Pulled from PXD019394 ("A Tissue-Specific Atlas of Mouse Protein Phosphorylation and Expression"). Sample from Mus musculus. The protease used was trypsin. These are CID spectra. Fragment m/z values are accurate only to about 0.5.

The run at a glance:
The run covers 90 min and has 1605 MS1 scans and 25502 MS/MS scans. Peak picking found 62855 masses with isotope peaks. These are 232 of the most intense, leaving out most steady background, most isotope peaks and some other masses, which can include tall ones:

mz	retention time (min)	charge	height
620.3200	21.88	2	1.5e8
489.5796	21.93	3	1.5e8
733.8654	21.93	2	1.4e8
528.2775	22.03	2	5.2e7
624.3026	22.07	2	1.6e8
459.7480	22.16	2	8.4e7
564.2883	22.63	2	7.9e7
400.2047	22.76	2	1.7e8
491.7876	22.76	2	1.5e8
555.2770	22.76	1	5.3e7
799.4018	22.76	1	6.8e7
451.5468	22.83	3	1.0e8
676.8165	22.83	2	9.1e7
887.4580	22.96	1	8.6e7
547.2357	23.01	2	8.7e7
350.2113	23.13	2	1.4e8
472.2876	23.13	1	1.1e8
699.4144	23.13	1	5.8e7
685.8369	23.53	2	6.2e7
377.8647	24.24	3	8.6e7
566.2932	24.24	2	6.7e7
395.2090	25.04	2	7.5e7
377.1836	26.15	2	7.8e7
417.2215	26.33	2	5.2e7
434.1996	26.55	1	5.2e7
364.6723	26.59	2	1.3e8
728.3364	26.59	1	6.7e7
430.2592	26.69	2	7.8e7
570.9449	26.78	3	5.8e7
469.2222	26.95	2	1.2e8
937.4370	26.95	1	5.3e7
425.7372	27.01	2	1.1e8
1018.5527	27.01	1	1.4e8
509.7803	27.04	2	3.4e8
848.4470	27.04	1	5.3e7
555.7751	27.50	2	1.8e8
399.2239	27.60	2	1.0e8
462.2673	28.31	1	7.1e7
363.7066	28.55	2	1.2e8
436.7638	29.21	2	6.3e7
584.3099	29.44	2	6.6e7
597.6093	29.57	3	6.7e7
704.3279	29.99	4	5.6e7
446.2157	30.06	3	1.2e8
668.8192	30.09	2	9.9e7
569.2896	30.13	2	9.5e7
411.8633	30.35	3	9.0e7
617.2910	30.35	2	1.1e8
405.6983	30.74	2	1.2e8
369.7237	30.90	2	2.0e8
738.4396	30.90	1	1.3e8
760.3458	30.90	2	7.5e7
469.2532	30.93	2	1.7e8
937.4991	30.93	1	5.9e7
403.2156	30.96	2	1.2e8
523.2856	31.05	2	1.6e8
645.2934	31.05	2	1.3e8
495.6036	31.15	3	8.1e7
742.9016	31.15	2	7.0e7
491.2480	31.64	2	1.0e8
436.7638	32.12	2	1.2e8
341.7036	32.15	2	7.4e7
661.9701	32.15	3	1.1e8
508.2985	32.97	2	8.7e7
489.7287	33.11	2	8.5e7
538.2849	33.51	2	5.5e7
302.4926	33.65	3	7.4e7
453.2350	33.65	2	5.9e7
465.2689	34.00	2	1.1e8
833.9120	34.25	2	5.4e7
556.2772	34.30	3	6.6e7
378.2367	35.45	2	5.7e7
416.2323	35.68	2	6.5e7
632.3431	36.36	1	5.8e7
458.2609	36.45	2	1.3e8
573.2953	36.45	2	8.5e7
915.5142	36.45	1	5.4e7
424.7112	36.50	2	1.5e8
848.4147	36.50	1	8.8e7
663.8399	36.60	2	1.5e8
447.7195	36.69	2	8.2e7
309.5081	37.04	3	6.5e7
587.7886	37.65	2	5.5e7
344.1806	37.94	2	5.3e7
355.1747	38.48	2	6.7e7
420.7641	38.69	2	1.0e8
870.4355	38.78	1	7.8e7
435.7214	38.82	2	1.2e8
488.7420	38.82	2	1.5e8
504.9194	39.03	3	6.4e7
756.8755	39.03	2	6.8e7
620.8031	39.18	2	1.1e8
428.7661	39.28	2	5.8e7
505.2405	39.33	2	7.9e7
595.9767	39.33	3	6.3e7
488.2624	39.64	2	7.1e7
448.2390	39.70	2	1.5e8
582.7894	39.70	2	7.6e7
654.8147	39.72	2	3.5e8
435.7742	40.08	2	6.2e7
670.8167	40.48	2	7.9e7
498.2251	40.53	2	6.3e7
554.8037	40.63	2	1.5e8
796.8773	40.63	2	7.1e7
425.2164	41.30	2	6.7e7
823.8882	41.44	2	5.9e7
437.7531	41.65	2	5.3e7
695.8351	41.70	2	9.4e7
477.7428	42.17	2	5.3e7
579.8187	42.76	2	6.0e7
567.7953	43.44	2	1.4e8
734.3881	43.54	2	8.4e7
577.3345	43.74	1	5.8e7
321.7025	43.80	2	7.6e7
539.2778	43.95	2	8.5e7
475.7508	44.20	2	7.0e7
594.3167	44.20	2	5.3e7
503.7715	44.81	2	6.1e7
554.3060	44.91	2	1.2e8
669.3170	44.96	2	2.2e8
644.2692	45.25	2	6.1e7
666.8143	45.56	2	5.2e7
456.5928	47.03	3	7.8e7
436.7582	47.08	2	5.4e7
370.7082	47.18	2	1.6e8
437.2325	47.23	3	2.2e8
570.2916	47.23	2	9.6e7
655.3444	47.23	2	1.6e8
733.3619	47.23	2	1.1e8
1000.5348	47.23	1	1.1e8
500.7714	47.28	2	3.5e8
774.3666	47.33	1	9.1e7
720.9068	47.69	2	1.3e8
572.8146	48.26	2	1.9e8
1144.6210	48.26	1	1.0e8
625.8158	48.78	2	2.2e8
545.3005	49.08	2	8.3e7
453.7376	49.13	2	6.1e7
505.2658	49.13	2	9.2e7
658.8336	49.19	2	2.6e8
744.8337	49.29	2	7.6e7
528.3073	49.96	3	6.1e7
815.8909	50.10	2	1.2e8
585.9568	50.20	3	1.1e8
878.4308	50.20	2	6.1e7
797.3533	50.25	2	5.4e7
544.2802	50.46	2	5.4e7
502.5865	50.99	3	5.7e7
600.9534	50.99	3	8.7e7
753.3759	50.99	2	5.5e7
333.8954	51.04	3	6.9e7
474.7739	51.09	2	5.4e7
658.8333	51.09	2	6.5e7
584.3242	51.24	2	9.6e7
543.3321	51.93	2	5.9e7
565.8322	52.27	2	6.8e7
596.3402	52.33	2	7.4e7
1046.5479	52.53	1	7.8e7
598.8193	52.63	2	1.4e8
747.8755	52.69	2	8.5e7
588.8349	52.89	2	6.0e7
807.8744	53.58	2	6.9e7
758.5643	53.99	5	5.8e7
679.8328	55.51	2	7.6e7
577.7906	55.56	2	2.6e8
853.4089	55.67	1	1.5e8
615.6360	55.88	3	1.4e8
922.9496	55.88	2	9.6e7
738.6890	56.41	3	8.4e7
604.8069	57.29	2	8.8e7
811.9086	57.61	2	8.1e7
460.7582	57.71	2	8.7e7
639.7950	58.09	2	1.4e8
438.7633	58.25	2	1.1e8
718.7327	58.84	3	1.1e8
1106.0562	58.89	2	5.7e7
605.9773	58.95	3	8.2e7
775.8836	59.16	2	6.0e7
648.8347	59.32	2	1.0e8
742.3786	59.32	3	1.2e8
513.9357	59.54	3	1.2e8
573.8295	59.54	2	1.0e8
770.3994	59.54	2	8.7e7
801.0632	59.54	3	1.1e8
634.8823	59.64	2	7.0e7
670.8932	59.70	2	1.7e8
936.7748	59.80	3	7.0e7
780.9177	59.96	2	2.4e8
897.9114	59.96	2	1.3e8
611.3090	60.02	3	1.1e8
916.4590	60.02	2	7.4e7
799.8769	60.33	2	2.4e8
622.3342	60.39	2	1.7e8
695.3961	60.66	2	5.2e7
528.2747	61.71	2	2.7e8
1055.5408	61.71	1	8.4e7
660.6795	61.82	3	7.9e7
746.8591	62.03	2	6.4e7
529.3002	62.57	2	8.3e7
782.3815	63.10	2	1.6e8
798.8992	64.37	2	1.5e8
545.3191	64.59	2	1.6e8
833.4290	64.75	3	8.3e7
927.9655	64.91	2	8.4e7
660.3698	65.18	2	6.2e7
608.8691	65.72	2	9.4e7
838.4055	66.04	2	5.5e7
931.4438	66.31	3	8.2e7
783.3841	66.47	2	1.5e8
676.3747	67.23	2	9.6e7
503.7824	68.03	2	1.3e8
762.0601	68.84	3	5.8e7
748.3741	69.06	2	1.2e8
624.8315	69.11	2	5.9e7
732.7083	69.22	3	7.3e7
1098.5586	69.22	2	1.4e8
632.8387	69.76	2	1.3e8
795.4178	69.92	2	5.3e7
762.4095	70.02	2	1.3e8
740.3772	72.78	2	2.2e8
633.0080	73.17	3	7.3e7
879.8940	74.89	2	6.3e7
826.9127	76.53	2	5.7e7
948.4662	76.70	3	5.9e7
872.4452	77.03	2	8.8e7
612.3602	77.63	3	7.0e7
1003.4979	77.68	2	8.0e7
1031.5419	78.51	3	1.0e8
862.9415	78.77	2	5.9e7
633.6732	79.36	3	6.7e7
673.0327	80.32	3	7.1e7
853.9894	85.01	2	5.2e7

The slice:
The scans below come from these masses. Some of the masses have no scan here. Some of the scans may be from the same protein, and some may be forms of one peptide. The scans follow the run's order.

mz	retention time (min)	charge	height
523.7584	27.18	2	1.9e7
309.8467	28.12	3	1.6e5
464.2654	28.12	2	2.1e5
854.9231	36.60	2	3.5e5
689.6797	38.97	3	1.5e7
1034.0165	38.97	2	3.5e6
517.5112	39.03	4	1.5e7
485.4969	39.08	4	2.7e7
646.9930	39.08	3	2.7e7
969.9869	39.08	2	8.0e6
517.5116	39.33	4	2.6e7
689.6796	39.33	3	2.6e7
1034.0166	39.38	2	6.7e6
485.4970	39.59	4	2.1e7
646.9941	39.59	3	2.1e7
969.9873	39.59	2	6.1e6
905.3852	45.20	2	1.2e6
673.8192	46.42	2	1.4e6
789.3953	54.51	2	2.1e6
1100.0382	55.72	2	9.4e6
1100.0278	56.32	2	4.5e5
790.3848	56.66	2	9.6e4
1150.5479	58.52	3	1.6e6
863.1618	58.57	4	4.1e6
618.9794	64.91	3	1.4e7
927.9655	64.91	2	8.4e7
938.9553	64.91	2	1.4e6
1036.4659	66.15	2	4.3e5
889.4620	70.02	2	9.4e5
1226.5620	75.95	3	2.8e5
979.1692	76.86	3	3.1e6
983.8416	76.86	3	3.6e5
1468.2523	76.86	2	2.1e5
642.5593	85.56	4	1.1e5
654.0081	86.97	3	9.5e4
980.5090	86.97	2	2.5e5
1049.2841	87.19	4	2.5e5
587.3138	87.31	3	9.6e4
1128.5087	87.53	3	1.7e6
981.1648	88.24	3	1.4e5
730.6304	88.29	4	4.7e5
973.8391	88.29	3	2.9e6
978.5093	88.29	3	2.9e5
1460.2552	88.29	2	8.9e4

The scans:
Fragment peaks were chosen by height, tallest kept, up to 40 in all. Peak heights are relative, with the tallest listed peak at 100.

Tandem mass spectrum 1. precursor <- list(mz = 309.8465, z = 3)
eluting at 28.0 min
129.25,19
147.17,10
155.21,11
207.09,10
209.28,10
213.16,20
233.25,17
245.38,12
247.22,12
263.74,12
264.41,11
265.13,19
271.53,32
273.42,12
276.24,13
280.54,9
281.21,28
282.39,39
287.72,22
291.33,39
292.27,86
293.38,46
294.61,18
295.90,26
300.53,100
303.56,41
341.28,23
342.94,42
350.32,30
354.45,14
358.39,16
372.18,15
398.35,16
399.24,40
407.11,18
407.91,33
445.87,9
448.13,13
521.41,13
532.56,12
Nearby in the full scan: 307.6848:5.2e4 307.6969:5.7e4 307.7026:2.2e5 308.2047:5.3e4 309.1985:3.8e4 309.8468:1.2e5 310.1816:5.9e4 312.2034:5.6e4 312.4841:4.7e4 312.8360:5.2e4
Top candidate: LDLGERPK
Probability correct: 98%
Could also be: none
Source protein: Cilia- and flagella-associated protein 418 (Cfap418, Q3UJP5)
Peak identities: y1 at 147.17; y4^2 or b5^2 at 265.13; b6^2 at 342.94; y6^2 at 350.32; b4 at 399.24; y7^2 at 407.91

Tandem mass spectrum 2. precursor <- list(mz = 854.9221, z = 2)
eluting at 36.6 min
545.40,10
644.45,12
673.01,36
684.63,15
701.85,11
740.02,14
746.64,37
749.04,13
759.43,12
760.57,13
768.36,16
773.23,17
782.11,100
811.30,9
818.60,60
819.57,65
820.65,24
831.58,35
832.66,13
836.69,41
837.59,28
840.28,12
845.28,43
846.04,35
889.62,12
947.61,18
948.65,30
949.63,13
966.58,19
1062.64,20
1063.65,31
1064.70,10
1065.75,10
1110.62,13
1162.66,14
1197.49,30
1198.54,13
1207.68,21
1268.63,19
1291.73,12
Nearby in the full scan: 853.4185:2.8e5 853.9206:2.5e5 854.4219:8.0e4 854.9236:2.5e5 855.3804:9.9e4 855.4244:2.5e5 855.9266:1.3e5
Top candidate: VLEVASGSGQHAAHFAQ
Probability correct: 99%
Could also be: none
Source protein: Methyltransferase-like 26 (Mettl26, Q9DCS2)
Peak identities: y6 at 644.45; b14^2 at 673.01; y14^2 at 684.63; b15^2 at 746.64; y15^2 at 749.04; b16^2 at 782.11; y9 at 966.58; b11 at 1065.75; y11 at 1110.62; y12 at 1197.49; y12 iso1 at 1198.54; b13 at 1207.68; y13 at 1268.63

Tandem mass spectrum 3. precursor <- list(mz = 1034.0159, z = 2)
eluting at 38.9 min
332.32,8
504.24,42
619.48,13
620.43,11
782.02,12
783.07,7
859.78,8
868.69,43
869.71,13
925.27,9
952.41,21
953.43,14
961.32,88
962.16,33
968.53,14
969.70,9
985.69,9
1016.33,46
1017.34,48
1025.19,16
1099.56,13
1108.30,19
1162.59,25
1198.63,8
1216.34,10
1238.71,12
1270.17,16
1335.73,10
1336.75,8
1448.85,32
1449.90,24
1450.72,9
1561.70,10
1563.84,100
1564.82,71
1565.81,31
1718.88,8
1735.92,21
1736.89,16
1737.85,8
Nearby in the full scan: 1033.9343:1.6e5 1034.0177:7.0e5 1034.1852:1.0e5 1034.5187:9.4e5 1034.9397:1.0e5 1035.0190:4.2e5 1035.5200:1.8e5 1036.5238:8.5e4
Top candidate: AFLSSPEHVNRPIN(deam)GN(deam)GKQ
Probability correct: 95%
Could also be: none
Source protein: Glutathione S-transferase P 1 (Gstp1, P19157) (or a close relative)
Peak identities: y5 at 504.24; y6 at 619.48; y16^2 or b16^2 at 868.69; y17^2 at 925.27; b18^2 at 961.32; b9 at 968.53; b9 iso1 at 969.70; y9 at 985.69; p-H2O^2 at 1025.19; y10 at 1099.56; y11 at 1198.63; b11 at 1238.71; y12 or b12 at 1335.73; b13 at 1448.85; b13 iso1 at 1449.90; y14 at 1561.70; b14 at 1563.84; b14 iso1 at 1564.82; y16 or b16 at 1735.92

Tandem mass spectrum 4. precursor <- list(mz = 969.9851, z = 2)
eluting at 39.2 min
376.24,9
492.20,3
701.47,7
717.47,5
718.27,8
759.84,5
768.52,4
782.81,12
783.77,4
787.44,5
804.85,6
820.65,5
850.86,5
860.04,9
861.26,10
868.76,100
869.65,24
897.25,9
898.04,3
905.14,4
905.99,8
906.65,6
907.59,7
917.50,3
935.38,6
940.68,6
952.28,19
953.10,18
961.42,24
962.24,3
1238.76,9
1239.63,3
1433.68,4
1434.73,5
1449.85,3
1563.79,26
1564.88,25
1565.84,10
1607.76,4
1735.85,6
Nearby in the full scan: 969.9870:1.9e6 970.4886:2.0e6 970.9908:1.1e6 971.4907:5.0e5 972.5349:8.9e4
Compared with scan 3, the neutral mass is about 128.06 Da lighter. Recurring here: that scan's b11 and b14. Shifted by that mass, divided by the ion's charge: that scan's b18^2 to 897.25 (b17^2 here), y5 to 376.24 (y4 here), y14 to 1433.68 (y13 here), y17^2 to 861.26 (y16^2 here).
Top candidate: AFLSSPEHVNRPIN(deam)GN(deam)GK
Probability correct: 85%
Could also be: none
Source protein: Glutathione S-transferase P 1 (Gstp1, P19157) (or a close relative)
Peak identities: y4 at 376.24; y7 at 701.47; y13^2 at 717.47; b14^2 at 782.81; y16^2 at 861.26; b16^2 at 868.76; b17^2 at 897.25; a9 at 940.68; b11 at 1238.76; b11 iso1 at 1239.63; y13 at 1433.68; b14 at 1563.79; b14 iso1 at 1564.88; y15 at 1607.76; b16 at 1735.85

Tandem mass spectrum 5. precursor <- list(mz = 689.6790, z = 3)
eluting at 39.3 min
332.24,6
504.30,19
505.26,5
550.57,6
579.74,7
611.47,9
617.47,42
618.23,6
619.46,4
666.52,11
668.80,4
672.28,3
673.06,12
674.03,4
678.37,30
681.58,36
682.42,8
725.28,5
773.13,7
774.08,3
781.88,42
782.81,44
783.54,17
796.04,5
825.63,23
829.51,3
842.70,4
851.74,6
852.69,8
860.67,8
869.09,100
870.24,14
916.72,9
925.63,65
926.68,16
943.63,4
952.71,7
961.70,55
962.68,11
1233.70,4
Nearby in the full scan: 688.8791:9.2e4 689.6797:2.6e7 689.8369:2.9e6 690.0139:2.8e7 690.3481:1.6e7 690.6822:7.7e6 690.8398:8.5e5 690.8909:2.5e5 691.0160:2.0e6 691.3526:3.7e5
Top candidate: unassigned

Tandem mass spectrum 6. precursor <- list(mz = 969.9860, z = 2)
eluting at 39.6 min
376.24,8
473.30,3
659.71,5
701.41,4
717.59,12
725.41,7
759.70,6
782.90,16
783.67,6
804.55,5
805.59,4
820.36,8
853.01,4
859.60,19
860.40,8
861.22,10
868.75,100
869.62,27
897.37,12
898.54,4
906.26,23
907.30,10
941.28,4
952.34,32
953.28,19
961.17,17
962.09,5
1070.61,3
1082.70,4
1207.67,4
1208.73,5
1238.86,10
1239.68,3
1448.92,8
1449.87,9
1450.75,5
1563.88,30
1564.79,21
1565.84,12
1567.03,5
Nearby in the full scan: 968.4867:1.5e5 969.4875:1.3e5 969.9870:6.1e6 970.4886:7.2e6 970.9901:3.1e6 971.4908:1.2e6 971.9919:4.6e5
Same precursor as scan 4 and at about the same time. Shared peaks include that scan's b11, b14, b16^2, b17^2, y4, y7, y13^2 and y16^2.
Top candidate: AFLSSPEHVNRPIN(deam)GN(deam)GK
Probability correct: 90%
Could also be: none
Source protein: Glutathione S-transferase P 1 (Gstp1, P19157) (or a close relative)
Peak identities: y4 at 376.24; y5-H2O at 473.30; y7 at 701.41; y13^2 at 717.59; y15^2 at 804.55; b16-H2O^2 at 859.60; y16^2 at 861.22; b16^2 at 868.75; b17^2 at 897.37; p-H2O^2 at 961.17; y10 at 1070.61; b10 at 1082.70; y11 at 1207.67; b11 at 1238.86; b11 iso1 at 1239.68; b13 at 1448.92; b14 at 1563.88; b14 iso1 at 1564.79

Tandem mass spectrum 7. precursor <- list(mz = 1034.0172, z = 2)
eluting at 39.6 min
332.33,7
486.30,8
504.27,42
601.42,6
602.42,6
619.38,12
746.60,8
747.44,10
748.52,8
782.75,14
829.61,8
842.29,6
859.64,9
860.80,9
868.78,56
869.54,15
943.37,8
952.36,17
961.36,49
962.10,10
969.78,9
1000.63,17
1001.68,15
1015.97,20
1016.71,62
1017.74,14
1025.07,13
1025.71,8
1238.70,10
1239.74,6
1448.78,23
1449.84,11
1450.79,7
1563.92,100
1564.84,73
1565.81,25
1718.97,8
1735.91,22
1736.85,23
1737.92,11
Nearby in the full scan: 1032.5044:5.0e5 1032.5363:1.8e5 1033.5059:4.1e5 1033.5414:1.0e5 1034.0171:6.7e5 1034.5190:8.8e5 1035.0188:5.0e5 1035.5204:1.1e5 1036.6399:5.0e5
Same precursor as scan 3. Recurring here: that scan's b11, b13, b14, b18^2, y5 and y6.
Top candidate: AFLSSPEHVNRPIN(deam)GN(deam)GKQ
Probability correct: 85%
Could also be: none
Source protein: Glutathione S-transferase P 1 (Gstp1, P19157) (or a close relative)
Peak identities: y5-H2O at 486.30; y5 at 504.27; y6-H2O at 601.42; y6 at 619.38; b14^2 at 782.75; y8 at 829.61; y16-H2O^2 or b16-H2O^2 at 859.64; y16^2 or b16^2 at 868.78; b18^2 at 961.36; p-H2O^2 at 1025.07; b11 at 1238.70; b11 iso1 at 1239.74; b13 at 1448.78; b13 iso1 at 1449.84; b14 at 1563.92; b14 iso1 at 1564.84; y16 or b16 at 1735.91

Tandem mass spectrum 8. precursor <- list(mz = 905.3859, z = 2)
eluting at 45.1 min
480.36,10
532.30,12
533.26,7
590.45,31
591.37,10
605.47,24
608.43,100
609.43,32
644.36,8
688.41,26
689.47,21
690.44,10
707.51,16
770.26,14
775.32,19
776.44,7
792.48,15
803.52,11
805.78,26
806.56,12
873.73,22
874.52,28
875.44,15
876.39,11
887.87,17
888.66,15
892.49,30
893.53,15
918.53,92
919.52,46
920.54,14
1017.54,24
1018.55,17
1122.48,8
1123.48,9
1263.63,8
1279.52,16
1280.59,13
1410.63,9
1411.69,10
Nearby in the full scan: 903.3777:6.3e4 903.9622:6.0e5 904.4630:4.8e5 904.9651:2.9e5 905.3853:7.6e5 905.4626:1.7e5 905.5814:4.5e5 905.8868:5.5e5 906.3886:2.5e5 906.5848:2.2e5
Top candidate: EAAQM(ox)DMVN(deam)DGVEDLR
Probability correct: 90%
Could also be: EAAQMDM(ox)VN(deam)DGVEDLR - 5%
Source protein: Glutathione S-transferase P 1 (Gstp1, P19157)
Peak identities, taking the likeliest candidate: y4 at 532.30; b6-H2O at 644.36; y6 at 688.41; b7-H2O at 775.32; y7 at 803.52; b8-H2O at 874.52; b8 at 892.49; b8 iso1 at 893.53; y8 at 918.53; y8 iso1 at 919.52; y9 at 1017.54; y9 iso1 at 1018.55; b10 at 1122.48; y11 at 1263.63; y12 at 1410.63

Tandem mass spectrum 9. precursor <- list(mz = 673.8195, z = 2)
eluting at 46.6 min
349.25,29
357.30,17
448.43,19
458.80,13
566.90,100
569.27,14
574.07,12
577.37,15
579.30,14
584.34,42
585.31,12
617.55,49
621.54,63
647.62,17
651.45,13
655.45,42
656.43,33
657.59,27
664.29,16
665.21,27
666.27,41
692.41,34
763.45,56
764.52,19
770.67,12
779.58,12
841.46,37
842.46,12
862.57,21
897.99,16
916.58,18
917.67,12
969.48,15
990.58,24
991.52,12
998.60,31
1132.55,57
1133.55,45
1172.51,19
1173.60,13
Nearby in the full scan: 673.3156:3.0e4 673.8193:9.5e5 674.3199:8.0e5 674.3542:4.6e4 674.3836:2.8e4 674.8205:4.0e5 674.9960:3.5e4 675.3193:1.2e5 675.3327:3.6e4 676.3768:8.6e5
Top candidate: IM(ox)TSSFSAMEVK
Probability correct: 85%
Could also be: none
Source protein: X-linked lymphocyte-regulated protein 3A (Xlr3a, Q60595) (or a close relative)
Peak identities: y3-H2O at 357.30; y5 at 577.37; y11^2 at 617.55; y6 at 664.29; b8 at 841.46; b8 iso1 at 842.46; a11 at 1172.51

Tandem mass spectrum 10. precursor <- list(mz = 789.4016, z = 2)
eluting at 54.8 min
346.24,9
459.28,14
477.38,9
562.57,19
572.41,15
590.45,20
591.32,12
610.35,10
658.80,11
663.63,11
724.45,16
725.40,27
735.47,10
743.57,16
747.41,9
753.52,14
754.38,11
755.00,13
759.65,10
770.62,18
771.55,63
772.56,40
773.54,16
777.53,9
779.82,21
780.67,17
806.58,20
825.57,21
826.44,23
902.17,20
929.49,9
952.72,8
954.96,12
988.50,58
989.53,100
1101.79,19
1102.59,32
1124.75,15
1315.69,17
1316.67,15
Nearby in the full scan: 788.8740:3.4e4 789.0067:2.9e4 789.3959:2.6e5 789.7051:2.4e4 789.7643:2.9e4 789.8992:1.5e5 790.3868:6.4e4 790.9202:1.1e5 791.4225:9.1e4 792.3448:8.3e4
Top candidate: YVTLIYTNYENGK
Probability correct: 90%
Could also be: none
Source protein: Glutathione S-transferase P 1 (Gstp1, P19157)
Peak identities: b3-H2O at 346.24; b4-H2O at 459.28; b4 at 477.38; b5-H2O at 572.41; b5 at 590.45; y5 at 610.35; y6 at 724.45; b6-H2O at 735.47; b6 at 753.52; y7 at 825.57; y8 at 988.50; y11 at 1315.69; y11 iso1 at 1316.67

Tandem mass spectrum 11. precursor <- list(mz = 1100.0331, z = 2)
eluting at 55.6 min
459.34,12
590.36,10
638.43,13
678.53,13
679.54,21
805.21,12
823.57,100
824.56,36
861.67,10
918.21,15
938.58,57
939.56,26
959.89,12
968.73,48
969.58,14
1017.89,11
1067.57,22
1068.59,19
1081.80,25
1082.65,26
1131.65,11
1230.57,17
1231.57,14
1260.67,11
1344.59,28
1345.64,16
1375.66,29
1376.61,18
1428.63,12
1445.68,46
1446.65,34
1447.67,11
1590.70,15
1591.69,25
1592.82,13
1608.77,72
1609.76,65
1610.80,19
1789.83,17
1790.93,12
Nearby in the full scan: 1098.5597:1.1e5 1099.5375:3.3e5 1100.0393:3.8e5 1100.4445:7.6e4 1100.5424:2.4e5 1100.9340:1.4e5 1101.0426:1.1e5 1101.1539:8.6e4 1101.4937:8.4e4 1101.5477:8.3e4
Top candidate: YVTLIYTNYEN(deam)GKNDYVK as its M+1 isotope
Probability correct: 80%
Could also be: YVTLIYTN(deam)YEN(deam)GKNDYVK - 5%
Source protein: Glutathione S-transferase P 1 (Gstp1, P19157)
Peak identities, taking the likeliest candidate: b4-H2O at 459.34; b5 at 590.36; y5 at 638.43; y13^2 at 805.21; y7 at 823.57; y7 iso1 at 824.56; y14^2 at 861.67; y15^2 at 918.21; y8 at 938.58; y8 iso1 at 939.56; y16^2 or b8 at 968.73; y9 at 1067.57; y9 iso1 at 1068.59; b9 at 1131.65; y10 at 1230.57; y10 iso1 at 1231.57; b10 at 1260.67; y11 at 1344.59; y11 iso1 at 1345.64; b11 at 1375.66; b11 iso1 at 1376.61; y12-NH3 at 1428.63; y12 at 1445.68; y12 iso1 at 1446.65; y13-H2O at 1590.70; y13-NH3 at 1591.69; y13-NH3 iso1 at 1592.82; y13 at 1608.77; y13 iso1 at 1609.76; b15 at 1789.83; b15 iso1 at 1790.93

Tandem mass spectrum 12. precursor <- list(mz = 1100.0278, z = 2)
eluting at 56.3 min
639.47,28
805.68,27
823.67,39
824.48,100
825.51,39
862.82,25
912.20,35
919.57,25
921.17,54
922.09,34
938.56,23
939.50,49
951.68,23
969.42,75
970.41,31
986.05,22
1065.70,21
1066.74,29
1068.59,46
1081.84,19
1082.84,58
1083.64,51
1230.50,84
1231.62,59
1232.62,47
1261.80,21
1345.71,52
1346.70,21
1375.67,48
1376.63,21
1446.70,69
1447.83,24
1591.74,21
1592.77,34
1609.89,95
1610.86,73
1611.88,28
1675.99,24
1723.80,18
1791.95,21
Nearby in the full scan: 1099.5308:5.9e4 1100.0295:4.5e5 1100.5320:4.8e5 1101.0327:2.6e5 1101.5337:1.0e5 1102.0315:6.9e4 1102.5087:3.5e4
Compared with scan 10, this peptide measures about 621.25 Da heavier. Shifted by that mass: that scan's y5 to 1231.62 (y10 here), y6 to 1345.71 (y11 here), y7 to 1446.70 (y12 here), y8 to 1609.89 (y13 here).
Top candidate: YVTLIYTNYEN(deam)GKN(deam)DYVK
Probability correct: 90%
Could also be: none
Source protein: Glutathione S-transferase P 1 (Gstp1, P19157)
Peak identities: y5 at 639.47; y13^2 at 805.68; y7 at 824.48; y7 iso1 at 825.51; y8 at 939.50; b8-NH3 at 951.68; y16^2 at 969.42; y9 at 1068.59; y10 at 1231.62; y10 iso1 at 1232.62; y11 at 1345.71; y11 iso1 at 1346.70; b11 at 1375.67; b11 iso1 at 1376.63; y12 at 1446.70; y12 iso1 at 1447.83; y13-H2O at 1591.74; y13-NH3 at 1592.77; y13 at 1609.89; y13 iso1 at 1610.86; b14 at 1675.99

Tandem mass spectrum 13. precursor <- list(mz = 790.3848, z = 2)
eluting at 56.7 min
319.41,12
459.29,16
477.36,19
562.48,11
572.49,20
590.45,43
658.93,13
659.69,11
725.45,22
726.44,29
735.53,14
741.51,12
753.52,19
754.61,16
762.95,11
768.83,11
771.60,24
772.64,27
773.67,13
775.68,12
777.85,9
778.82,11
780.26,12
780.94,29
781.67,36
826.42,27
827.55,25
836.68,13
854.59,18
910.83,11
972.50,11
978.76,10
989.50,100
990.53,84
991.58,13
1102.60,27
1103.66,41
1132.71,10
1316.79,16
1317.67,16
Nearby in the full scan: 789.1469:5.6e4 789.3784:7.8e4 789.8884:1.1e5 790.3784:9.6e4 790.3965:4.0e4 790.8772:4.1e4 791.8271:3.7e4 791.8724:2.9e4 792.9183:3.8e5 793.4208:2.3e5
Top candidate: YVTLIYTN(deam)YEN(deam)GK
Probability correct: 45%
Could also be: YVTLIYTNYEN(deam)GK as its M+1 isotope - 40%; YVTLIYTN(deam)YENGK as its M+1 isotope - 10%
Source protein: Glutathione S-transferase P 1 (Gstp1, P19157)
Peak identities, taking the likeliest candidate: y3 at 319.41; b4-H2O at 459.29; b4 at 477.36; a5 at 562.48; b5-H2O at 572.49; b5 at 590.45; y6 at 726.44; b6-H2O at 735.53; b6 at 753.52; p-H2O^2 at 781.67; b7 at 854.59; y8-H2O at 972.50; y8 at 990.53; y8 iso1 at 991.58; y9 at 1103.66; b9 at 1132.71; y11 at 1317.67

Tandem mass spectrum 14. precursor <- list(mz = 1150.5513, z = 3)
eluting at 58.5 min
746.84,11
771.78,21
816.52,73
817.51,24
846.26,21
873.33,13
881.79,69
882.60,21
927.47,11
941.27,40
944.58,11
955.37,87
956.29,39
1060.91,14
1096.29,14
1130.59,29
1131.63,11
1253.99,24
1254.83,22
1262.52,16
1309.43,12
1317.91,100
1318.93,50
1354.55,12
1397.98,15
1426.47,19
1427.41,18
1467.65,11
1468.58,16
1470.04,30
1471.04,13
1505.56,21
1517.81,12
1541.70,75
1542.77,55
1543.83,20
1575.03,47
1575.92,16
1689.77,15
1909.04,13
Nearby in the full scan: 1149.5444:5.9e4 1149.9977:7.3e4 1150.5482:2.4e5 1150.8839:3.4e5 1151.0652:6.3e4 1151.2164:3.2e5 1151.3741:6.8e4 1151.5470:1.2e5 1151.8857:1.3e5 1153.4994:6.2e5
Top candidate: VLEVASGSGQHAAHFAQAFPNAEWQPSDVDQR
Probability correct: 90%
Could also be: none
Source protein: Methyltransferase-like 26 (Mettl26, Q9DCS2)
Peak identities: b15^2 at 746.84; y7 at 816.52; y7 iso1 at 817.51; b17^2 at 846.26; b18^2 at 881.79; y8-NH3 at 927.47; y8 or y16^2 at 944.58; b19^2 at 955.37; b21^2 at 1060.91; b22^2 at 1096.29; y9 at 1130.59; y9 iso1 at 1131.63; b24^2 at 1253.99; b25^2 at 1317.91; y24^2 at 1354.55; y25^2 at 1397.98; y26^2 at 1426.47; b28^2 at 1467.65; y27^2 at 1470.04; y28^2 at 1505.56; y13 at 1541.70; y13 iso1 at 1542.77; b19 at 1909.04

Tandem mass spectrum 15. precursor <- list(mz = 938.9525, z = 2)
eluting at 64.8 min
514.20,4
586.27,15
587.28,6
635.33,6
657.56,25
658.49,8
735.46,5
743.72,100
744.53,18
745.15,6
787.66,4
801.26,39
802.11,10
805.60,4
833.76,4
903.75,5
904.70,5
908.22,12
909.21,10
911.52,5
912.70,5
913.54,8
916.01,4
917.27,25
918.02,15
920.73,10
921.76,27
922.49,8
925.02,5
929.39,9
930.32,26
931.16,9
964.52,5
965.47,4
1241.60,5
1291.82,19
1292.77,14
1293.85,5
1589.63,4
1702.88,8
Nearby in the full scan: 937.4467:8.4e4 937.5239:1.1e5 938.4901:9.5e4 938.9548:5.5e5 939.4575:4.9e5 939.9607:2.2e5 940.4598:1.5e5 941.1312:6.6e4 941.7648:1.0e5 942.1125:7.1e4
Top candidate: no reliable match

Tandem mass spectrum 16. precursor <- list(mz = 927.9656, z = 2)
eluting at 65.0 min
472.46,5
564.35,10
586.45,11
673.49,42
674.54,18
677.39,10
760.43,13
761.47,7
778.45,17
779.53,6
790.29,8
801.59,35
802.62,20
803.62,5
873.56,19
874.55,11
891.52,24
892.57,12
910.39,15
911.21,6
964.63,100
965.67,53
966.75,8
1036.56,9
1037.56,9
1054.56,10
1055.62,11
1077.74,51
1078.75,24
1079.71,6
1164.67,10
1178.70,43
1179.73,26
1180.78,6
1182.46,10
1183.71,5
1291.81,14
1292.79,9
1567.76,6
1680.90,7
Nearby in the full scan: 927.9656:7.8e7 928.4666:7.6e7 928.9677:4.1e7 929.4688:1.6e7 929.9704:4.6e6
Top candidate: FEDGDLTLYQSNAILR
Probability correct: 99%
Could also be: none
Source protein: Glutathione S-transferase P 1 (Gstp1, P19157) (or a close relative)
Peak identities: y4 at 472.46; b5 at 564.35; y5 at 586.45; y6 at 673.49; y6 iso1 at 674.54; b6 at 677.39; b7-H2O at 760.43; b7-H2O iso1 at 761.47; b7 at 778.45; b7 iso1 at 779.53; y14^2 at 790.29; y7 at 801.59; y7 iso1 at 802.62; b8-H2O at 873.56; b8-H2O iso1 at 874.55; b8 at 891.52; b8 iso1 at 892.57; y8 at 964.63; y8 iso1 at 965.67; b9-H2O at 1036.56; b9 at 1054.56; y9 at 1077.74; y9 iso1 at 1078.75; b10-H2O at 1164.67; y10 at 1178.70; y10 iso1 at 1179.73; y11 at 1291.81; y11 iso1 at 1292.79; b14 at 1567.76; b15 at 1680.90

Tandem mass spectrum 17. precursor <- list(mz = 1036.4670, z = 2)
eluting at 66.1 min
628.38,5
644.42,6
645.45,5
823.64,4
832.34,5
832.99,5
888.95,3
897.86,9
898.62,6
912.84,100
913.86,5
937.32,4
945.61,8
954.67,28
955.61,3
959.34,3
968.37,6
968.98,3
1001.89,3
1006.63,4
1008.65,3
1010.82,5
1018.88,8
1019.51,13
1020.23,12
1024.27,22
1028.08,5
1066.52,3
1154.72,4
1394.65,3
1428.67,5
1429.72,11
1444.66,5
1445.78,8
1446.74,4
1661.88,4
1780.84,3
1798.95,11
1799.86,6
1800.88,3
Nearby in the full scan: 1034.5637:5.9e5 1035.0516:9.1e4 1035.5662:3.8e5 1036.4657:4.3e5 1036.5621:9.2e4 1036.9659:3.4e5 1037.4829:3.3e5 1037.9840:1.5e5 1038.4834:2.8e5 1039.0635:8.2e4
Top candidate: HHHTDGAYFGTGFPHMLF
Probability correct: 75%
Could also be: none
Source protein: Casein kinase II subunit beta (Csnk2b, P67871), if the peptide is right
Peak identities: b5 at 628.38; y5 at 644.42; b16^2 at 897.86; y9 at 1006.63; b9 at 1066.52; b13 at 1428.67; y13 at 1444.66

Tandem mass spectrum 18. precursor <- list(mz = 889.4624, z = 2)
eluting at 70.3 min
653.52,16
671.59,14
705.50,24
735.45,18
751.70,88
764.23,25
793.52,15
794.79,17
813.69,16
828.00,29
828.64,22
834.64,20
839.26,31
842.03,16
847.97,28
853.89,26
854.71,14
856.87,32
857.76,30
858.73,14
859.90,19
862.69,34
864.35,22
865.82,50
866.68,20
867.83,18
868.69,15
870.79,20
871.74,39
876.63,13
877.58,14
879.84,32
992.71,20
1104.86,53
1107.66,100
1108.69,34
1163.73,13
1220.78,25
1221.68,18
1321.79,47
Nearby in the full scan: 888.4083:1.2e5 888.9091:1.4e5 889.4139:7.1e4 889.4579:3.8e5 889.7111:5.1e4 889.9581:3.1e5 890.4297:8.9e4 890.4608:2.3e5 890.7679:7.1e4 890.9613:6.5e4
Top candidate: EEVVTIDTWM(ox)QGLLK
Probability correct: 50%
Could also be: none
Source protein: Glutathione S-transferase P 1 (Gstp1, P19157) (or a close relative), if the peptide is right
Peak identities: b6-H2O at 653.52; b6 at 671.59; y6 at 705.50; y8 at 992.71; y9 at 1107.66; y9 iso1 at 1108.69; y10 at 1220.78; y10 iso1 at 1221.68; y11 at 1321.79

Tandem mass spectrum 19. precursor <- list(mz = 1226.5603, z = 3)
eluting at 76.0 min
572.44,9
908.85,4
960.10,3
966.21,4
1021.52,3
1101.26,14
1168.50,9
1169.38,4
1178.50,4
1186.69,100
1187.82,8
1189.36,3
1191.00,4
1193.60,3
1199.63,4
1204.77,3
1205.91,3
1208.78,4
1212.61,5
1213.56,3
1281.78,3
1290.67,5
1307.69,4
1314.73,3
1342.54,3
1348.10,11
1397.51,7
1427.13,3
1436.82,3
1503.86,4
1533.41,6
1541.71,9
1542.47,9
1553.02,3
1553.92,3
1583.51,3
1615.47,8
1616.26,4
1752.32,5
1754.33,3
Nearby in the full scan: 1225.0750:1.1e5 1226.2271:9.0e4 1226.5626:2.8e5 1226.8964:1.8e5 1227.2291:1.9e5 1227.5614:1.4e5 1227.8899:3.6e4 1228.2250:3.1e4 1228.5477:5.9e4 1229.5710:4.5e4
Top candidate: GNEFFC(cam)EVDEDYIQDKFNLTGLN(deam)EQVPHYR
Probability correct: 45%
Could also be: GNEFFC(cam)EVDEDYIQDKFNLTGLNEQ(deam)VPHYR - 20%; GNEFFC(cam)EVDEDYIQDKFN(deam)LTGLNEQVPHYR - 15%
Source protein: Casein kinase II subunit beta (Csnk2b, P67871), if the peptide is right
Peak identities, taking the likeliest candidate: y4 at 572.44; y15^2 at 908.85; y17-H2O^2 at 1021.52; y19^2 at 1168.50; y21-H2O^2 at 1281.78; y21^2 at 1290.67; y11 at 1314.73; b11 at 1342.54; y22^2 at 1348.10; y13 at 1541.71; b29^2 at 1752.32

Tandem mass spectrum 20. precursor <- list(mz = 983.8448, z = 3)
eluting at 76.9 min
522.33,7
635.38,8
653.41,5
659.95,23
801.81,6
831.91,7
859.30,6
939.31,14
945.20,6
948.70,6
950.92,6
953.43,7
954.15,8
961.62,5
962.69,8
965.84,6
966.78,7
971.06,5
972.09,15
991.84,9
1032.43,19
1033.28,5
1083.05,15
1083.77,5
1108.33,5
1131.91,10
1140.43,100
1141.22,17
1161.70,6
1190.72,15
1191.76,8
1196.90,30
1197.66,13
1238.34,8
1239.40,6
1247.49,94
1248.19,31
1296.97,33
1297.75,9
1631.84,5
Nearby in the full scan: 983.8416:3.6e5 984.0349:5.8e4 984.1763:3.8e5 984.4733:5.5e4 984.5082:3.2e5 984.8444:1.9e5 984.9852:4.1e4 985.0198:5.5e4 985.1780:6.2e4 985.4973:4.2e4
Top candidate: EEVVTIDTWM(ox)QGLLKPTC(pam)LYGQLPK
Probability correct: 30%
Could also be: none
Source protein: Glutathione S-transferase P 1 (Gstp1, P19157) (or a close relative), if the peptide is right
Peak identities: b6-H2O at 653.41; y11^2 at 659.95; y14^2 at 801.81; y21^3 at 831.91; y16^2 at 939.31; y17^2 at 1032.43; y18^2 at 1083.05; y19-NH3^2 at 1131.91; y19^2 at 1140.43; y10 at 1190.72; y10 iso1 at 1191.76; y20^2 at 1196.90; y21-H2O^2 at 1238.34; y21^2 at 1247.49; y22^2 at 1296.97; b14 at 1631.84

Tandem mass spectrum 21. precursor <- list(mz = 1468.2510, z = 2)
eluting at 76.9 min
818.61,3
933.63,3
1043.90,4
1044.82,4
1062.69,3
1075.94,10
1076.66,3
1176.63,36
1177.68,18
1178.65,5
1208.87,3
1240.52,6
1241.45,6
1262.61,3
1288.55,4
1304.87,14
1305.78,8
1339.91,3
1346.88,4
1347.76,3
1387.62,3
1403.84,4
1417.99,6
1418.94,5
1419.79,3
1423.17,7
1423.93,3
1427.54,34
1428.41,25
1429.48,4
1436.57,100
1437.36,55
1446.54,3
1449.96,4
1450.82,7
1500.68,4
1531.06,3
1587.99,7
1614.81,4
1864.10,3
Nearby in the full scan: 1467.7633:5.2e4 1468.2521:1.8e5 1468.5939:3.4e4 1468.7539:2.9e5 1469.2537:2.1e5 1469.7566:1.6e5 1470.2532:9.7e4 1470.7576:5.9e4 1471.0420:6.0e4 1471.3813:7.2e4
Top candidate: EEVVTIDTWM(ox)QGLLKPTC(cam)LYGQLPK
Probability correct: 90%
Could also be: none
Source protein: Glutathione S-transferase P 1 (Gstp1, P19157) (or a close relative)
Peak identities: y7 at 818.61; y9-NH3 at 1062.69; y18^2 at 1075.94; y10 at 1176.63; y10 iso1 at 1177.68; y21^2 at 1240.52; y11 at 1304.87; y11 iso1 at 1305.78; b12-H2O at 1387.62; y24^2 at 1403.84; y12 at 1417.99; y12 iso1 at 1418.94; b13-H2O at 1500.68; y13 at 1531.06; y14 at 1587.99; b14-NH3 at 1614.81

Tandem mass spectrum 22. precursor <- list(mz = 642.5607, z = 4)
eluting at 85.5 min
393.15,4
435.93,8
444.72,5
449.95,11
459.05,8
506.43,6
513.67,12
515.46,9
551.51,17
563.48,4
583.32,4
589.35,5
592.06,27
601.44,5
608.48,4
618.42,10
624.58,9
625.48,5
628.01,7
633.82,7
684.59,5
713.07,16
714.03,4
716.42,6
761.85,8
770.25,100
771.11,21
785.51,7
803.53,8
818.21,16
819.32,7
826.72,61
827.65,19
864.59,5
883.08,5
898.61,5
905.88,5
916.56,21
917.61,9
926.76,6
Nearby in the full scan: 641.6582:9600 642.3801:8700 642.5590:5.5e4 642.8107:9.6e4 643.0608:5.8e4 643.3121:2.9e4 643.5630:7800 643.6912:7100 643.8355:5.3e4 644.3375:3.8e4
Top candidate: KEDDLDSLINEIFEEPDFDRK
Probability correct: 90%
Could also be: none
Source protein: Cilia- and flagella-associated protein 418 (Cfap418, Q3UJP5)
Peak identities: b8^2 at 459.05; y12^3 at 513.67; b9^2 at 515.46; y13^3 at 551.51; y9^2 at 592.06; b5 at 601.44; y11^2 at 713.07; b6 at 716.42; y12^2 at 770.25; b7 at 803.53; y13^2 at 826.72; y14^2 at 883.08; b8 at 916.56; b8 iso1 at 917.61; y15^2 at 926.76

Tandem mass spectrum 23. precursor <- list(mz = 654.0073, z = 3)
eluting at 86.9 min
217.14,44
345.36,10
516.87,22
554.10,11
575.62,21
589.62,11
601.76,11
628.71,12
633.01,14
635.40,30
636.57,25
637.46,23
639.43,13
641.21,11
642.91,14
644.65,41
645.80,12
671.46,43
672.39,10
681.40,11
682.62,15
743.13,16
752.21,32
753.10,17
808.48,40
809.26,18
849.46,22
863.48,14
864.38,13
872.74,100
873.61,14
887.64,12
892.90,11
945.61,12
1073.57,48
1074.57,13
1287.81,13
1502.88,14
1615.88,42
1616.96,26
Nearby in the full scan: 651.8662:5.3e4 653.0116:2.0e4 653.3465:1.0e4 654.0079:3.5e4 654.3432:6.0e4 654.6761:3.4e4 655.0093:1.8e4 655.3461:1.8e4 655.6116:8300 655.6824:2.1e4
Top candidate: EEVVTIDTWMQGLLKPT
Probability correct: 99%
Could also be: none
Source protein: Glutathione S-transferase P 1 (Gstp1, P19157) (or a close relative)
Peak identities: y2 at 217.14; y3 at 345.36; b6 at 671.46; b6 iso1 at 672.39; b13-H2O^2 at 743.13; b13^2 or y13^2 at 752.21; b14^2 at 808.48; b15-H2O^2 at 863.48; b15^2 at 872.74; y8 or b8 at 887.64; b9 or y9 at 1073.57; b13 at 1502.88; b14 at 1615.88; b14 iso1 at 1616.96

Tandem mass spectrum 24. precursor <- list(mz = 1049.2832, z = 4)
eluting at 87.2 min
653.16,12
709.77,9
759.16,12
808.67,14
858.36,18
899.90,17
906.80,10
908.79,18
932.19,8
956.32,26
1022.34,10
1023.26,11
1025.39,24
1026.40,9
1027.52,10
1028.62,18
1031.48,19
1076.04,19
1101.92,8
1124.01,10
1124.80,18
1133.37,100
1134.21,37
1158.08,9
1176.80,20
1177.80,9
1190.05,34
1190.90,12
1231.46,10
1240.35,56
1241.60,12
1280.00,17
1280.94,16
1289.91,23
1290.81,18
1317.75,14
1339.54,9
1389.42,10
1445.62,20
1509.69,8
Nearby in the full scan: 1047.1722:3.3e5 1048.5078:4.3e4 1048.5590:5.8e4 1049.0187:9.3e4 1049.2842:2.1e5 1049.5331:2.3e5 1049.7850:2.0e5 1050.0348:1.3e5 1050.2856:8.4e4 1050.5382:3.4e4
Top candidate: MLLADQGQSWKEEVVTIDTWM(ox)Q(deam)GLLKPTC(cam)LYGQLPK
Probability correct: 35%
Could also be: MLLADQGQSWKEEVVTIDTWM(ox)QGLLKPTC(cam)LYGQLPK as its M+1 isotope - 20%; MLLADQGQSWKEEVVTIDTWM(ox)QGLLKPTC(cam)LYGQ(deam)LPK - 15%; MLLADQ(deam)GQSWKEEVVTIDTWM(ox)QGLLKPTC(cam)LYGQLPK - 5%
Source protein: Glutathione S-transferase P 1 (Gstp1, P19157) (or a close relative), if the peptide is right
Peak identities, taking the likeliest candidate: b13^2 at 759.16; b14^2 at 808.67; b16^2 at 908.79; y26^3 or b18^2 at 1022.34; y18^2 at 1076.04; y19-H2O^2 at 1124.80; y19^2 at 1133.37; y10 at 1176.80; y10 iso1 at 1177.80; y20^2 at 1190.05; y33^3 or b33^3 at 1280.00; b34^3 or y34^3 at 1317.75; y23^2 at 1339.54; b24^2 at 1389.42; b25^2 at 1445.62; b26^2 at 1509.69

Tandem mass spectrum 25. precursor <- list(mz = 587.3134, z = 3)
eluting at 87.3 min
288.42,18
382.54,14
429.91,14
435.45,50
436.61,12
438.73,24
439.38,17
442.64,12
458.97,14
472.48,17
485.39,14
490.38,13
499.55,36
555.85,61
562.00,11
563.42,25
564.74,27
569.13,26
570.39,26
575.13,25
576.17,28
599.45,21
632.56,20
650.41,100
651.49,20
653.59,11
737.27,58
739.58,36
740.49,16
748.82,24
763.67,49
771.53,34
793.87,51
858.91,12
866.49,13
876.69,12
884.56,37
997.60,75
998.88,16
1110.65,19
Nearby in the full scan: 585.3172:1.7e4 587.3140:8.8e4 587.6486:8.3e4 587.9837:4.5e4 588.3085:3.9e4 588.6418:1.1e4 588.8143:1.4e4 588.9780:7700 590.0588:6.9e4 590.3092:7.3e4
Top candidate: YTYEDVLLLSQFIR
Probability correct: 99%
Could also be: none
Source protein: Large ribosomal subunit protein mL66 (Mrps18a, Q99N85)
Peak identities: y2 at 288.42; y6^2 at 382.54; y7-H2O^2 at 429.91; y3 at 435.45; y3 iso1 at 436.61; y7^2 at 438.73; b8-H2O^2 at 490.38; b8^2 at 499.55; b9^2 at 555.85; y4 at 563.42; b10^2 at 599.45; y5-H2O at 632.56; y5 at 650.41; y5 iso1 at 651.49; b12^2 at 737.27; y12^2 at 748.82; y6 at 763.67; b6 at 771.53; b13^2 at 793.87; b7-H2O at 866.49; y7 at 876.69; b7 at 884.56; b8 at 997.60; b9 at 1110.65

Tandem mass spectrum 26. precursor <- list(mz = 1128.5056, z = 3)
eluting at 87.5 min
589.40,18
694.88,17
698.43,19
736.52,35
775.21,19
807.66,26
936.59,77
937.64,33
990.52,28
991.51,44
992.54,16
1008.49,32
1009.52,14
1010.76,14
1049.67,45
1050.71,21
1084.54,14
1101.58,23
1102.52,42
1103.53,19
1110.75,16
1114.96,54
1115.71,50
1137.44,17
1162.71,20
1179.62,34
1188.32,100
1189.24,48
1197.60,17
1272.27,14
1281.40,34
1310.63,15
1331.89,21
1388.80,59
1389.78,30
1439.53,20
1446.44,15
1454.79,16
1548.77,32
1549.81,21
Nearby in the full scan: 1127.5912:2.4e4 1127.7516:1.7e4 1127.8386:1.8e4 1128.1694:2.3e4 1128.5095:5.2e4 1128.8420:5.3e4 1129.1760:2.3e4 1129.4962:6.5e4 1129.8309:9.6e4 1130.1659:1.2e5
Top candidate: GFTDADNTWEPEENLDC(cam)PELIEAFLNSQK as its M+1 isotope
Probability correct: 45%
Could also be: GFTDADNTWEPEEN(deam)LDC(cam)PELIEAFLNSQK - 40%
Source protein: a variant or close relative of Chromobox protein homolog 3 (Cbx3, P23198)
Peak identities, taking the likeliest candidate: y5 at 589.40; y12^2 at 694.88; y6 at 736.52; y13^2 at 775.21; y7 at 807.66; y8 at 936.59; y8 iso1 at 937.64; b9-H2O at 990.52; b9-NH3 at 991.51; b9-NH3 iso1 at 992.54; b9 at 1008.49; b9 iso1 at 1009.52; y17^2 at 1010.76; y9 at 1049.67; y9 iso1 at 1050.71; b10 at 1137.44; y10 at 1162.71; y20^2 at 1188.32; y21-H2O^2 at 1272.27; y21^2 at 1281.40; y22^2 at 1331.89; y12 at 1388.80; y12 iso1 at 1389.78; y24^2 at 1446.44; y13 at 1548.77; y13 iso1 at 1549.81

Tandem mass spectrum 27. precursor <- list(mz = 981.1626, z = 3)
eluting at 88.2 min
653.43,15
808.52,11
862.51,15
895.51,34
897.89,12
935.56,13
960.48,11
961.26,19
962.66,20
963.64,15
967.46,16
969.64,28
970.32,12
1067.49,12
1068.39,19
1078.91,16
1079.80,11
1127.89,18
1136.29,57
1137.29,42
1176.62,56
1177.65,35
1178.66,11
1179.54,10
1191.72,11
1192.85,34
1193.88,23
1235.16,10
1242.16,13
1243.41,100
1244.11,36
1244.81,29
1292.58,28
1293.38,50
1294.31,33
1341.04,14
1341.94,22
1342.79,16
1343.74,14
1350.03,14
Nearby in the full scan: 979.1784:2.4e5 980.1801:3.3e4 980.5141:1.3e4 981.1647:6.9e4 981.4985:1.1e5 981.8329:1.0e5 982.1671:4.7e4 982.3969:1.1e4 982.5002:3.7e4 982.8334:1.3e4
Top candidate: EEVVTIDTWMQGLLKPTC(cam)LYGQLPK and a sodium ion in place of a proton (+21.982 Da), position not fixed by the fragments
Probability correct: 40%
Could also be: none
Source protein: Glutathione S-transferase P 1 (Gstp1, P19157) (or a close relative), if the peptide is right
Peak identities: b7 at 808.52; y23^3 at 895.51; y8-H2O at 960.48; y18^2 or a9 at 1067.49; y19^2 at 1136.29; y10 at 1176.62; y10 iso1 at 1177.65; b20-H2O^2 at 1191.72; y20^2 at 1192.85; y21^2 at 1243.41; y22^2 at 1292.58; b22^2 at 1293.38; b23^2 at 1350.03

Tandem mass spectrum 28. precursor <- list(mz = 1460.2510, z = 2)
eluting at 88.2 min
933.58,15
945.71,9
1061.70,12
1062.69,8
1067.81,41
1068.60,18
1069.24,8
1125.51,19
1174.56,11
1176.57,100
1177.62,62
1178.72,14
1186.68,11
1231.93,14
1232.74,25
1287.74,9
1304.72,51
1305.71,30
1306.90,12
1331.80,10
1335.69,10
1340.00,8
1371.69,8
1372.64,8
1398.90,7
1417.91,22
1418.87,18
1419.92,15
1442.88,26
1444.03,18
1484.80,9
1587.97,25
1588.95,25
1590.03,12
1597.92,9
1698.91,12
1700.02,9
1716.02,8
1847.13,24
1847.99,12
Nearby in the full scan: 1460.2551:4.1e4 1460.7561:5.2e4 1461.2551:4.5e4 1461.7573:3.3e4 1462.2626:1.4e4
Against scan 21, this peptide measures about 16.00 Da lighter. The peaks in common include scan 21's y10, y11, y12 and y14. Shifted by that mass, divided by the ion's charge: scan 21's y18^2 to 1067.81.
Top candidate: EEVVTIDTWMQGLLKPTC(cam)LYGQLPK
Probability correct: 90%
Could also be: none
Source protein: Glutathione S-transferase P 1 (Gstp1, P19157) (or a close relative)
Peak identities: y9-H2O at 1061.70; y9-H2O iso1 at 1062.69; y18^2 at 1067.81; y10 at 1176.57; y10 iso1 at 1177.62; b10-H2O at 1186.68; y11-NH3 at 1287.74; y11 at 1304.72; y11 iso1 at 1305.71; b12-H2O at 1371.69; b12-NH3 at 1372.64; y12 at 1417.91; y12 iso1 at 1418.87; b13-H2O at 1484.80; y14 at 1587.97; y14 iso1 at 1588.95; b14-H2O at 1597.92; y15-NH3 at 1698.91; y15-NH3 iso1 at 1700.02; y15 at 1716.02; y16 at 1847.13; y16 iso1 at 1847.99

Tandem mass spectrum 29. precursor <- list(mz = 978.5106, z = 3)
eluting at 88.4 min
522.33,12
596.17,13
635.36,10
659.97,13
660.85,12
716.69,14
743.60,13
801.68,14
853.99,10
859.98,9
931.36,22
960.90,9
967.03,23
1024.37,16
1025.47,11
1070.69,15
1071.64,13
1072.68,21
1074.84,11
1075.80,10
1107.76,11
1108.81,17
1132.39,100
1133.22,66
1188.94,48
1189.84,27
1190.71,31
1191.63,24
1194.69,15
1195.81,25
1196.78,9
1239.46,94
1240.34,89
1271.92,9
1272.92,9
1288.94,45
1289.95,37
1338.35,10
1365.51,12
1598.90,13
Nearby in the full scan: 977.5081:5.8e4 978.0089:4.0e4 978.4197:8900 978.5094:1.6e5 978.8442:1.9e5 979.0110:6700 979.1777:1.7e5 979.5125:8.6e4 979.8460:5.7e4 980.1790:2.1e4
Top candidate: EEVVTIDTWMQGLLKPTC(pam)LYGQLPK
Probability correct: 65%
Could also be: none
Source protein: Glutathione S-transferase P 1 (Gstp1, P19157) (or a close relative), if the peptide is right
Peak identities: y11^2 at 659.97; y12^2 at 716.69; y14^2 at 801.68; y16^2 at 931.36; y17^2 at 1024.37; y18^2 at 1074.84; y19^2 at 1132.39; y20^2 at 1188.94; y10 at 1190.71; y10 iso1 at 1191.63; y21^2 at 1239.46; y22^2 at 1288.94; y23^2 at 1338.35

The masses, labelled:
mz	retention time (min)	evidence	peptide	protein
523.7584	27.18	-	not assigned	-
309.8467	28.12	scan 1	LDLGERPK	Cfap418
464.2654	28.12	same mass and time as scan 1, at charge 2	LDLGERPK	Cfap418
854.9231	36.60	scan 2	VLEVASGSGQHAAHFAQ	Mettl26
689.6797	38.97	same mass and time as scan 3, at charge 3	AFLSSPEHVNRPIN(deam)GN(deam)GKQ	Gstp1 (or a close relative)
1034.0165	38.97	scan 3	AFLSSPEHVNRPIN(deam)GN(deam)GKQ	Gstp1 (or a close relative)
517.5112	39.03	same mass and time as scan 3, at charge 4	AFLSSPEHVNRPIN(deam)GN(deam)GKQ	Gstp1 (or a close relative)
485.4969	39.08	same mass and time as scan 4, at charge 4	AFLSSPEHVNRPIN(deam)GN(deam)GK	Gstp1 (or a close relative)
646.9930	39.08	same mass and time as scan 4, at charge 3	AFLSSPEHVNRPIN(deam)GN(deam)GK	Gstp1 (or a close relative)
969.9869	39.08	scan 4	AFLSSPEHVNRPIN(deam)GN(deam)GK	Gstp1 (or a close relative)
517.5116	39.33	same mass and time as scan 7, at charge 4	AFLSSPEHVNRPIN(deam)GN(deam)GKQ	Gstp1 (or a close relative)
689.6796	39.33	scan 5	not assigned	-
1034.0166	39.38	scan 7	AFLSSPEHVNRPIN(deam)GN(deam)GKQ	Gstp1 (or a close relative)
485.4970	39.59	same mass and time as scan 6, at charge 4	AFLSSPEHVNRPIN(deam)GN(deam)GK	Gstp1 (or a close relative)
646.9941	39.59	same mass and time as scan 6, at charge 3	AFLSSPEHVNRPIN(deam)GN(deam)GK	Gstp1 (or a close relative)
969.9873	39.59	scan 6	AFLSSPEHVNRPIN(deam)GN(deam)GK	Gstp1 (or a close relative)
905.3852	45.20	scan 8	EAAQM(ox)DMVN(deam)DGVEDLR (site uncertain)	Gstp1
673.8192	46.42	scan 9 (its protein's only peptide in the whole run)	IM(ox)TSSFSAMEVK	Xlr3a (or a close relative) (rests on one peptide)
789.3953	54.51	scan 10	YVTLIYTNYENGK	Gstp1
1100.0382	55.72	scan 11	YVTLIYTNYEN(deam)GKNDYVK as its M+1 isotope (modification uncertain)	Gstp1
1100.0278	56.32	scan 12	YVTLIYTNYEN(deam)GKN(deam)DYVK	Gstp1
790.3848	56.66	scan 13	YVTLIYTN(deam)YEN(deam)GK (uncertain)	Gstp1
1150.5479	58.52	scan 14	VLEVASGSGQHAAHFAQAFPNAEWQPSDVDQR	Mettl26
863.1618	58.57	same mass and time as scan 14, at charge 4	VLEVASGSGQHAAHFAQAFPNAEWQPSDVDQR	Mettl26
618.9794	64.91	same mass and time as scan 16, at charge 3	FEDGDLTLYQSNAILR	Gstp1 (or a close relative)
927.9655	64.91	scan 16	FEDGDLTLYQSNAILR	Gstp1 (or a close relative)
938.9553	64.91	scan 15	not assigned	-
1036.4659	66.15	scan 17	HHHTDGAYFGTGFPHMLF (uncertain)	Csnk2b, if the peptide is right
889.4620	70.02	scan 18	EEVVTIDTWM(ox)QGLLK (uncertain)	Gstp1 (or a close relative), if the peptide is right
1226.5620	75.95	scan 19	GNEFFC(cam)EVDEDYIQDKFNLTGLN(deam)EQVPHYR (only a guess)	Csnk2b, if the peptide is right
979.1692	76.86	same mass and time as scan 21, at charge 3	EEVVTIDTWM(ox)QGLLKPTC(cam)LYGQLPK	Gstp1 (or a close relative)
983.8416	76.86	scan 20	EEVVTIDTWM(ox)QGLLKPTC(pam)LYGQLPK (only a guess)	Gstp1 (or a close relative), if the peptide is right
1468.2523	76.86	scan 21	EEVVTIDTWM(ox)QGLLKPTC(cam)LYGQLPK	Gstp1 (or a close relative)
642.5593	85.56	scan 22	KEDDLDSLINEIFEEPDFDRK	Cfap418
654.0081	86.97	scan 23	EEVVTIDTWMQGLLKPT	Gstp1 (or a close relative)
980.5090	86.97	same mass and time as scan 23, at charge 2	EEVVTIDTWMQGLLKPT	Gstp1 (or a close relative)
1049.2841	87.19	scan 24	MLLADQGQSWKEEVVTIDTWM(ox)Q(deam)GLLKPTC(cam)LYGQLPK (only a guess)	Gstp1 (or a close relative), if the peptide is right
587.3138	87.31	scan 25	YTYEDVLLLSQFIR	Mrps18a
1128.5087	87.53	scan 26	GFTDADNTWEPEENLDC(cam)PELIEAFLNSQK as its M+1 isotope (modification uncertain)	a variant or close relative of Cbx3
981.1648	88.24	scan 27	EEVVTIDTWMQGLLKPTC(cam)LYGQLPK, carrying a sodium ion in place of a proton (+21.982 Da) at an undetermined site (only a guess)	Gstp1 (or a close relative), if the peptide is right
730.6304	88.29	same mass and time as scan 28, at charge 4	EEVVTIDTWMQGLLKPTC(cam)LYGQLPK	Gstp1 (or a close relative)
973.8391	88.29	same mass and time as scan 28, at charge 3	EEVVTIDTWMQGLLKPTC(cam)LYGQLPK	Gstp1 (or a close relative)
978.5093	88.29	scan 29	EEVVTIDTWMQGLLKPTC(pam)LYGQLPK (uncertain)	Gstp1 (or a close relative), if the peptide is right
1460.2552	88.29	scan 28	EEVVTIDTWMQGLLKPTC(cam)LYGQLPK	Gstp1 (or a close relative)

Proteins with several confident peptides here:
- Scans 1 and 22: 2 peptides of Cilia- and flagella-associated protein 418 (Cfap418, Q3UJP5). These scans cover residues 24-31 and 60-80 of its 209 residues.
- Scans 2 and 14: 2 peptides of Methyltransferase-like 26 (Mettl26, Q9DCS2). These scans cover residues 31-62 of its 204 residues.
- Scans 3, 4, 6, 7, 8, 10, 11, 12, 13, 16, 21, 23 and 28: 8 peptides of Glutathione S-transferase P 1 (Gstp1, P19157). These scans cover residues 31-71, 86-101, 104-121 and 192-210 of its 210 residues. 5 of the peptides could also come from a close relative. Scans 18, 20, 24, 27 and 29 may belong here too.